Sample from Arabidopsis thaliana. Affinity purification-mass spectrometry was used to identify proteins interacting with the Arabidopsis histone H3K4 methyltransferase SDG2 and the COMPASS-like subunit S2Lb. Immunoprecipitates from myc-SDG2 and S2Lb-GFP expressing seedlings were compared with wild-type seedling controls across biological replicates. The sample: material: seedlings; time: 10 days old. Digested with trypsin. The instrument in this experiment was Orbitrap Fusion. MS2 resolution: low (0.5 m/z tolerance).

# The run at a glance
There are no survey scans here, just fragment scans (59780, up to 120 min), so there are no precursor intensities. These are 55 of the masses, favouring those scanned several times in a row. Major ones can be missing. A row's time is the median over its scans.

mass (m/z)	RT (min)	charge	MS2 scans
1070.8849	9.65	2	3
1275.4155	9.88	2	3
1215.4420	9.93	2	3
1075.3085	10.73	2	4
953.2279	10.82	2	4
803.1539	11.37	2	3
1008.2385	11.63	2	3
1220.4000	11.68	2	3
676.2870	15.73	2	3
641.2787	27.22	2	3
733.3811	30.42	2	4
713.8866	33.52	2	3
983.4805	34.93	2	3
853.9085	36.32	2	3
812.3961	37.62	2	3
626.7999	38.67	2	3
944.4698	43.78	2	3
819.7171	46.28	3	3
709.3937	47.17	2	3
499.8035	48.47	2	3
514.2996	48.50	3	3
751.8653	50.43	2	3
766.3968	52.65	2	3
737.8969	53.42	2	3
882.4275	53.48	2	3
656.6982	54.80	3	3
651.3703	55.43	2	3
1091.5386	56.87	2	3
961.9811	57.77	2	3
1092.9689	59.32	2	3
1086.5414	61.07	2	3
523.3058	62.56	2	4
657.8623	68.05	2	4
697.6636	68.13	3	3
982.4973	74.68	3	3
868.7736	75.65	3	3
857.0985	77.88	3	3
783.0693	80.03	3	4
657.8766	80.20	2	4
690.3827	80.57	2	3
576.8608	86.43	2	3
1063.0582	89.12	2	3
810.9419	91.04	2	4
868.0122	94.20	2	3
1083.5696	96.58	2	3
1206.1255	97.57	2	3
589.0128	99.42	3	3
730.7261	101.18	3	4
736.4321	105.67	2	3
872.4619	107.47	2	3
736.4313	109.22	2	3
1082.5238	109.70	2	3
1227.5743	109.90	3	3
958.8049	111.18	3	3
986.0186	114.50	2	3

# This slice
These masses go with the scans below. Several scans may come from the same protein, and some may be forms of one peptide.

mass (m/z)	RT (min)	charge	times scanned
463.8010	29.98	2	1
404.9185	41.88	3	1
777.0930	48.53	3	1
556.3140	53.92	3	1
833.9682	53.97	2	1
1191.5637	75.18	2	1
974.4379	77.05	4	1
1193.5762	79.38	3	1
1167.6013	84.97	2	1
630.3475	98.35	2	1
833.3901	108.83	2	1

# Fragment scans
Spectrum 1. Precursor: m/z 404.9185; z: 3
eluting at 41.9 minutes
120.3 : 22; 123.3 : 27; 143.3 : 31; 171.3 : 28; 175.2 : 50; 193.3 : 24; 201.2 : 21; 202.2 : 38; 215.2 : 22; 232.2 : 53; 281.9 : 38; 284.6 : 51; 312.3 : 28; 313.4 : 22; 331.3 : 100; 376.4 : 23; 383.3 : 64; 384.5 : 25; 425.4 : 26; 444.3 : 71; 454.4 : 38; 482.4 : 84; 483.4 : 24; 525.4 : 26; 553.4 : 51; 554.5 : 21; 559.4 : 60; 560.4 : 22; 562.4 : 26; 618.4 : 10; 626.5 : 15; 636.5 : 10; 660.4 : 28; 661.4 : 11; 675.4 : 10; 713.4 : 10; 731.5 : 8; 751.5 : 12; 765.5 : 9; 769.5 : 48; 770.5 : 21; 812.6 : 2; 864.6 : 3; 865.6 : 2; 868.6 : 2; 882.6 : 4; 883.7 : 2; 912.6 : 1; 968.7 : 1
Matched peaks: 175.2 [y1], 215.2 [y2-NH3], 232.2 [y2], 331.3 [y3], 376.4 [b7-H2O++], 383.3 [b3], 444.3 [y4], 454.4 [a4], 482.4 [b4], 483.4 [b4 isotope], 553.4 [b5], 554.5 [b5 isotope], 559.4 [y5], 560.4 [y5 isotope], 636.5 [b6-H2O], 660.4 [y6], 661.4 [y6 isotope], 713.4 [y7-H2O], 731.5 [y7], 751.5 [b7-H2O], 769.5 [b7], 770.5 [b7 isotope], 812.6 [y8-H2O], 864.6 [b8-H2O], 882.6 [b8], 883.7 [b8 isotope]
Top candidate: RILVATDLVGR
Confidence in the match: 99%

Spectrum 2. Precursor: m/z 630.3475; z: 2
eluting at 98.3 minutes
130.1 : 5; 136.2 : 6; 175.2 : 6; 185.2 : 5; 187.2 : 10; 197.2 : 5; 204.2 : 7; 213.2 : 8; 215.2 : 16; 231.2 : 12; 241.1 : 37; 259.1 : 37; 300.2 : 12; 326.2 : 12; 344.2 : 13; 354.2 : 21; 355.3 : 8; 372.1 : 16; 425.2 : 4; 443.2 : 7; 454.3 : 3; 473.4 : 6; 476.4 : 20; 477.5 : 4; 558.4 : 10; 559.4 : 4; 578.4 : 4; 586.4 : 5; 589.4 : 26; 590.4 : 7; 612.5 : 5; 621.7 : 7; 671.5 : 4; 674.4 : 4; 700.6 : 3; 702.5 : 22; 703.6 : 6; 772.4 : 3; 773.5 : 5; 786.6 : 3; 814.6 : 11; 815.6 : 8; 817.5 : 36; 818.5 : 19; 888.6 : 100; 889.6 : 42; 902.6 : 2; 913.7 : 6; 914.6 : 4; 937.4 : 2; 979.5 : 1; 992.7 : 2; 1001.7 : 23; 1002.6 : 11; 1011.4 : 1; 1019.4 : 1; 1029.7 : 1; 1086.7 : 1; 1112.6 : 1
Matched peaks: 130.1 [a1], 175.2 [y1], 231.2 [a2], 241.1 [b2-H2O], 259.1 [b2], 344.2 [a3], 354.2 [b3-H2O], 372.1 [b3], 425.2 [b4-H2O], 443.2 [b4], 476.4 [y4], 477.5 [y4 isotope], 558.4 [b5], 559.4 [b5 isotope], 589.4 [y5], 590.4 [y5 isotope], 671.5 [b6], 702.5 [y6], 703.6 [y6 isotope], 817.5 [y7], 818.5 [y7 isotope], 888.6 [y8], 889.6 [y8 isotope], 1001.7 [y9], 1002.6 [y9 isotope]
Top candidate: (ac)-DTIADIITSIR
Confidence in the match: 70%

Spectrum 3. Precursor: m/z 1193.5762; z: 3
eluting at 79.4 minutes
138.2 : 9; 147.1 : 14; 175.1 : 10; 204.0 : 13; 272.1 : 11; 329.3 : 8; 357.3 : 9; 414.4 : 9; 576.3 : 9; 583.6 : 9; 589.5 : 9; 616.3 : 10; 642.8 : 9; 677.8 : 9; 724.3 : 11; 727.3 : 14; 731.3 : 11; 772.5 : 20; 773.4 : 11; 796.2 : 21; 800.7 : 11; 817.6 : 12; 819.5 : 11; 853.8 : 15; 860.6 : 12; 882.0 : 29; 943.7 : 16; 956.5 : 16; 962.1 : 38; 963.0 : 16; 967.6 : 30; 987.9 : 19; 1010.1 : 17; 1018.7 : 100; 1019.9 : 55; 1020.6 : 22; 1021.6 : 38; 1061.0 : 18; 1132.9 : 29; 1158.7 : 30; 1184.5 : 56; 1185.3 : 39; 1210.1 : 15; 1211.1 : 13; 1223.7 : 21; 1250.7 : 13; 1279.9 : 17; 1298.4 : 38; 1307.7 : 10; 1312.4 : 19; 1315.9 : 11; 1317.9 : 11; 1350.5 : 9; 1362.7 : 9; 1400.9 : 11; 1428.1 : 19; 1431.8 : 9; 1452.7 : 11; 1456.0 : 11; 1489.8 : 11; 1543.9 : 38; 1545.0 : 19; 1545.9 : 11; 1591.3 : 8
Matched peaks: 147.1 [y1], 329.3 [y3-NH3], 817.6 [b15++], 819.5 [b8], 853.8 [b23+++], 882.0 [b16++], 956.5 [b9], 962.1 [b17++], 1018.7 [b18++], 1021.6 [y9], 1279.9 [b23++], 1312.4 [y23++], 1543.9 [y14], 1545.0 [y14 isotope]
Top candidate: AIVDSGFEHPSEVQHEC(cam)IPQAILGMDVIC(cam)QAK
Confidence in the match: 90%

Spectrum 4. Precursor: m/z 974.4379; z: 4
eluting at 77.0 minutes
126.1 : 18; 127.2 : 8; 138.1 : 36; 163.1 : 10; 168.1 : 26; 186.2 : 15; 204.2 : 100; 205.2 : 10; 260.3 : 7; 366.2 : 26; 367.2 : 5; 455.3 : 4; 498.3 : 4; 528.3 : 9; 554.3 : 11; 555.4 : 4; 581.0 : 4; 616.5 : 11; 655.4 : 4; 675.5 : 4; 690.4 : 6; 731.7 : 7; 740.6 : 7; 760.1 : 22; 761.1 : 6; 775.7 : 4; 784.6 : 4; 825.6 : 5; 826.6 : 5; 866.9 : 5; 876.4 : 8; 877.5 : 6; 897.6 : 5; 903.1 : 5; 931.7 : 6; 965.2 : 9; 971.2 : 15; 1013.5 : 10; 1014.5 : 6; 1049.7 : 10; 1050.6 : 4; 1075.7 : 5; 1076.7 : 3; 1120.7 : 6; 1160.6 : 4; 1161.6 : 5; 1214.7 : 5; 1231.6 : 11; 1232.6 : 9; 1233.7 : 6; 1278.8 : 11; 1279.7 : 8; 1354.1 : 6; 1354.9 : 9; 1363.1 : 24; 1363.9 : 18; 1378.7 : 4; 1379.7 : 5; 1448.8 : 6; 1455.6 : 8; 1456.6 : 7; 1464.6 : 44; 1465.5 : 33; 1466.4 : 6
Matched peaks: nothing assigned
Top candidate: none found

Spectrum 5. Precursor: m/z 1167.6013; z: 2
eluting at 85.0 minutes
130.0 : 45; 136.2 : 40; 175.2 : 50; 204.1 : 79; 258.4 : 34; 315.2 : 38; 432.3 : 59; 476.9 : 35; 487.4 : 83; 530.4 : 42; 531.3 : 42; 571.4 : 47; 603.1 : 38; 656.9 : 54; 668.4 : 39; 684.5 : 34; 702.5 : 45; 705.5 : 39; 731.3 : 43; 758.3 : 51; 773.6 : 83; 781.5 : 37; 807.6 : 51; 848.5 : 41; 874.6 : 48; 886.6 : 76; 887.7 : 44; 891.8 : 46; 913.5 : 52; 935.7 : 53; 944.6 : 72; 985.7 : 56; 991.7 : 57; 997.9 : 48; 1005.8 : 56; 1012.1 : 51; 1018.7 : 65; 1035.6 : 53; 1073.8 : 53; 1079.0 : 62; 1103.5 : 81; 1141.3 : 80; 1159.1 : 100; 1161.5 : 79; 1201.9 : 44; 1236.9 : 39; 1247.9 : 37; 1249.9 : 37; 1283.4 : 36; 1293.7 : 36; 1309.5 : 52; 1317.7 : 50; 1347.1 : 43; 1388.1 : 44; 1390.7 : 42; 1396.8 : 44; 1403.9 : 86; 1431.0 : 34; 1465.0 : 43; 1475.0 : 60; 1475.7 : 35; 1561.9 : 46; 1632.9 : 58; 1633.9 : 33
Matched peaks: 175.2 [y1], 432.3 [y3], 531.3 [y4], 684.5 [b7-H2O], 702.5 [b7], 773.6 [b8 or y6], 781.5 [y14++], 886.6 [y7], 887.7 [y7 isotope], 985.7 [y8], 1018.7 [b11], 1159.1 [parent-H2O++], 1201.9 [y10], 1403.9 [y12], 1475.0 [y13], 1561.9 [y14], 1632.9 [y15], 1633.9 [y15 isotope]
Top candidate: GLAITFVASASDSEVLNQVQER
Confidence in the match: 99%

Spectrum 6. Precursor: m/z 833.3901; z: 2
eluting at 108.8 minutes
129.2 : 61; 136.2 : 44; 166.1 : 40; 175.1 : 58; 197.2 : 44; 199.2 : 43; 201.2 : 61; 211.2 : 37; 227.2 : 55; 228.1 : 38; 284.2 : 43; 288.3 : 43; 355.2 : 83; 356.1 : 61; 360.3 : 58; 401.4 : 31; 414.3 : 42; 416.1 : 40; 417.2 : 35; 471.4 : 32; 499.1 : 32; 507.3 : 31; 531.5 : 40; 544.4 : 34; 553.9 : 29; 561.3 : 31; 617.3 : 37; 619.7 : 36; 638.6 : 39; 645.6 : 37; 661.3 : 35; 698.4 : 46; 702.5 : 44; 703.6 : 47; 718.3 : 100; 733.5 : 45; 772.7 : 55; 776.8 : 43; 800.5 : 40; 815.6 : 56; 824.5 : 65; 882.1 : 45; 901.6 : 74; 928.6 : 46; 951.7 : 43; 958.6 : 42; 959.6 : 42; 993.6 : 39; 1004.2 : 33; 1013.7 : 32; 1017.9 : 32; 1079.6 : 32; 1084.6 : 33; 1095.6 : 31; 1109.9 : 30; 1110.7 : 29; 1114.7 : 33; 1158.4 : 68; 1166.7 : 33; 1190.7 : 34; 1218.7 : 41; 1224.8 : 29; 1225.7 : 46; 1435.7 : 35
Matched peaks: nothing assigned
Top candidate: no confident match

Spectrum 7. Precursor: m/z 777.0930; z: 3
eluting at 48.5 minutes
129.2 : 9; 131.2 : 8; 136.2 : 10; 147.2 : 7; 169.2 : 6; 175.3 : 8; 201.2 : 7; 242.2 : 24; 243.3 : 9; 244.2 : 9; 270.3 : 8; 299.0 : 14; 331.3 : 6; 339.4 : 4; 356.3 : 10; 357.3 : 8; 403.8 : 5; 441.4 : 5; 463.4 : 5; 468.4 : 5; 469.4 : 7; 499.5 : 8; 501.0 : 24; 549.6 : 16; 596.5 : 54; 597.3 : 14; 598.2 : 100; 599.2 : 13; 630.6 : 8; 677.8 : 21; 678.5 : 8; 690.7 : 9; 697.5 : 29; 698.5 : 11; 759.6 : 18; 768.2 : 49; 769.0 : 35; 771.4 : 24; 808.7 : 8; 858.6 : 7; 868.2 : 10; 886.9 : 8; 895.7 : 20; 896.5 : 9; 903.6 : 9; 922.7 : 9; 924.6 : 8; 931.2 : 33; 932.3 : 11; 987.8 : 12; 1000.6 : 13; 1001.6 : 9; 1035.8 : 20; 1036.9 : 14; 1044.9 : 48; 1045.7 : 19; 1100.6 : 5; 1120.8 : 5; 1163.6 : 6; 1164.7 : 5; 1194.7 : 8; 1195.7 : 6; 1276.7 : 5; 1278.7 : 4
Matched peaks: 129.2 [y1-H2O], 147.2 [y1], 242.2 [b2], 299.0 [y5++], 356.3 [b3], 441.4 [a4], 469.4 [b4], 499.5 [y4], 596.5 [y5], 697.5 [y6], 698.5 [y6 isotope], 771.4 [parent-H2O+++], 895.7 [y16++], 924.6 [y8], 931.2 [y17++], 987.8 [y18++], 1035.8 [y19-H2O++ or y9-H2O], 1044.9 [y19++], 1163.6 [b11], 1164.7 [b11 isotope], 1276.7 [b12]
Top candidate: LQNLAGQHSDVLENLTPPVRK
Confidence in the match: 98%

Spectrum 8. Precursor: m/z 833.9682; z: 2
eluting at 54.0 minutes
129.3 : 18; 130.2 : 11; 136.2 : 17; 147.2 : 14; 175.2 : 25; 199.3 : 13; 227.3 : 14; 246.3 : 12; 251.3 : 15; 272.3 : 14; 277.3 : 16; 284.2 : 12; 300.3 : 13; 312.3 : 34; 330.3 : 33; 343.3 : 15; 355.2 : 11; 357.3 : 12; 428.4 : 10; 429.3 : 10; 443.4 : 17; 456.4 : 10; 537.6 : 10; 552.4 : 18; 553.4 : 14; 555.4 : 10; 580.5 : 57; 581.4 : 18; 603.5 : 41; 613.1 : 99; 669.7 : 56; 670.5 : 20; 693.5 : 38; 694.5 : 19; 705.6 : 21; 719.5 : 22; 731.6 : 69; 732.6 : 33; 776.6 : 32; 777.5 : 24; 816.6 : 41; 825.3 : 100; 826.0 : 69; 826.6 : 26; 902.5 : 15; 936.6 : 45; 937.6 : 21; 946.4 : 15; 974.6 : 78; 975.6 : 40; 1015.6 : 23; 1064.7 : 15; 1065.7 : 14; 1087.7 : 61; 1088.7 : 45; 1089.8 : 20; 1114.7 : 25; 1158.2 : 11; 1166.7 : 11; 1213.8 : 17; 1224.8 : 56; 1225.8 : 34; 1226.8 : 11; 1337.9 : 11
Matched peaks: 175.2 [y1], 199.3 [b2-H2O], 312.3 [b3-H2O], 330.3 [b3], 443.4 [b4], 552.4 [a5], 580.5 [b5], 581.4 [b5 isotope], 603.5 [y5], 613.1 [y10++], 669.7 [y11++], 693.5 [b6], 694.5 [b6 isotope], 731.6 [y6], 732.6 [y6 isotope], 776.6 [y13++], 825.3 [parent-H2O++], 936.6 [b8], 937.6 [b8 isotope], 974.6 [y8], 975.6 [y8 isotope], 1064.7 [b9], 1087.7 [y9], 1088.7 [y9 isotope], 1224.8 [y10], 1225.8 [y10 isotope], 1337.9 [y11]
Top candidate: DTILHIQDKPALFR
Confidence in the match: 99%

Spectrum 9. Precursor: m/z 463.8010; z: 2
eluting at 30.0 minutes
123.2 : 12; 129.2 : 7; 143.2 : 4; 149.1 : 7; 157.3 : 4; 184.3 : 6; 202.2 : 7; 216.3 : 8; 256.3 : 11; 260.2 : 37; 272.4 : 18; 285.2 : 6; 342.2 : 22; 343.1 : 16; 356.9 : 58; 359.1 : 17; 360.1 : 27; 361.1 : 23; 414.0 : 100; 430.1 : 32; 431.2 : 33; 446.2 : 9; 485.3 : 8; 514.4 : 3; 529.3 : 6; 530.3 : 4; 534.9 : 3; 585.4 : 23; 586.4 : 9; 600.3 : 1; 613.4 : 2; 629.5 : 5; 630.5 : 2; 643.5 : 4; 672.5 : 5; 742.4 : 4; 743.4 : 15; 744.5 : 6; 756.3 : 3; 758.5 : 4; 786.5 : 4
Matched peaks: nothing assigned
Top candidate: no reliable match

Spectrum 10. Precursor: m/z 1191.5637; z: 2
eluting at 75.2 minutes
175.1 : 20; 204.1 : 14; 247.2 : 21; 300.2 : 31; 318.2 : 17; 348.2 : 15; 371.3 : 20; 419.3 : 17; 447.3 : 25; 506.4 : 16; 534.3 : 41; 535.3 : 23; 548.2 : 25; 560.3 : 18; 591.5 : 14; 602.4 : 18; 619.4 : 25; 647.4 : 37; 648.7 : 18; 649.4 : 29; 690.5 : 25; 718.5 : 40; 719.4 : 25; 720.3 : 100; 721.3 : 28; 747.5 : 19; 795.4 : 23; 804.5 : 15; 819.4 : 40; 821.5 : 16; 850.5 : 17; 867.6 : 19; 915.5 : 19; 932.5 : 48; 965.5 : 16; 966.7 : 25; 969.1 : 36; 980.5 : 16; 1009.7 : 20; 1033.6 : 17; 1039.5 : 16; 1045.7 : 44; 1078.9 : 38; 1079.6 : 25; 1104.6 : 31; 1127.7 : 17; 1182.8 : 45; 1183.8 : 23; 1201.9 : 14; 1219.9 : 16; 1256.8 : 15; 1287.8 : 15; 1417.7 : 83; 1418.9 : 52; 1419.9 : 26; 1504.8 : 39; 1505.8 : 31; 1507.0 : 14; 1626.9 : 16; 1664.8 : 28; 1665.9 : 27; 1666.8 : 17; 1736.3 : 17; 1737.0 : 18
Matched peaks: 300.2 [b3], 506.4 [a5], 534.3 [b5], 548.2 [y6], 619.4 [a6], 647.4 [b6], 649.4 [y7], 690.5 [a7], 718.5 [b7], 720.3 [y8], 721.3 [y8 isotope], 819.4 [y9], 850.5 [a8], 915.5 [y10-NH3], 932.5 [y10], 965.5 [b9], 1033.6 [y11], 1104.6 [y12], 1182.8 [parent-H2O++], 1417.7 [y15], 1418.9 [y15 isotope], 1504.8 [y16], 1505.8 [y16 isotope], 1664.8 [y17], 1665.9 [y17 isotope]
Top candidate: GELYALAC(cam)SPTDATLVATGGGDDK
Confidence in the match: 99%

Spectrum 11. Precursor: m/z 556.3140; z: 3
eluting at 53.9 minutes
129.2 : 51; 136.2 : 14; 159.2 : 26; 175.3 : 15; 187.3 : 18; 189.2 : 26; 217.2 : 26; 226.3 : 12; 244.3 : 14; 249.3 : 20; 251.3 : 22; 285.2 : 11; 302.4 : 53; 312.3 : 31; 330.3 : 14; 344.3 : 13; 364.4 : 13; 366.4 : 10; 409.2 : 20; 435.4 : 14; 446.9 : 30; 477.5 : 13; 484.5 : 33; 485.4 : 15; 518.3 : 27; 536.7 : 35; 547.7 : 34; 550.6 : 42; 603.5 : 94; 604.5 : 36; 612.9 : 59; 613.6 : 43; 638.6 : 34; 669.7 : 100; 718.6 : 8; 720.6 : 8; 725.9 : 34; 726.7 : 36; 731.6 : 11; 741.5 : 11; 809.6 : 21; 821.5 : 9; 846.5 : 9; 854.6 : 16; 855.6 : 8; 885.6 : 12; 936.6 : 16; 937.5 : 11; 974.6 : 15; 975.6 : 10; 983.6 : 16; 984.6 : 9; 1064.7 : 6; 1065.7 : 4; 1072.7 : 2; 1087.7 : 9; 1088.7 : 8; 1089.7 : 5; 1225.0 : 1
Same neutral mass as scan 8, at another charge and at about the same time. Shared peaks include scan 8's b9, y1, y5, y6, y8, y9, y10++ and y11++.
Matched peaks: 175.3 [y1], 189.2 [a2], 217.2 [b2], 302.4 [y5++ or a3], 330.3 [b3], 366.4 [y6++], 409.2 [y10+++], 435.4 [y3], 446.9 [y11+++], 484.5 [y12+++], 518.3 [y13+++], 550.6 [parent-H2O+++], 603.5 [y5], 604.5 [y5 isotope], 612.9 [y10++], 669.7 [y11++], 725.9 [y12++], 731.6 [y6], 821.5 [b7], 846.5 [y7], 936.6 [b8], 937.5 [b8 isotope], 974.6 [y8], 975.6 [y8 isotope], 1064.7 [b9], 1065.7 [b9 isotope], 1087.7 [y9]
Top candidate: DTILHIQDKPALFR
Confidence in the match: 99%

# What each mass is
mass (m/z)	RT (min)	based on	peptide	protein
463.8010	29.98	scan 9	unassigned	-
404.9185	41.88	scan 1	RILVATDLVGR	RH56 (or a close relative)
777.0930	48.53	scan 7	LQNLAGQHSDVLENLTPPVRK	NAP1;2
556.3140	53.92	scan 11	DTILHIQDKPALFR	NMT2 (or a close relative)
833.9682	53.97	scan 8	DTILHIQDKPALFR	NMT2 (or a close relative)
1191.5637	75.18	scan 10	GELYALAC(cam)SPTDATLVATGGGDDK	Leucine-rich repeat and WD repeat-containing protein 1 (A0A7G2E253)
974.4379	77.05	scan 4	unassigned	-
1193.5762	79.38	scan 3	AIVDSGFEHPSEVQHEC(cam)IPQAILGMDVIC(cam)QAK	RH56
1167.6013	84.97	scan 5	GLAITFVASASDSEVLNQVQER	RH56 (or a close relative)
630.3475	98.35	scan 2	(ac)-DTIADIITSIR (uncertain)	rps8, if the peptide is right
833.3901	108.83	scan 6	unassigned	-

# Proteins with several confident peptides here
- Scans 1, 3 and 5: 3 peptides of DEAD-box ATP-dependent RNA helicase 56 (RH56, Q9LFN6). These scans cover residues 60-91, 340-350 and 386-407 of its 427 residues. 2 of the peptides could also come from a close relative.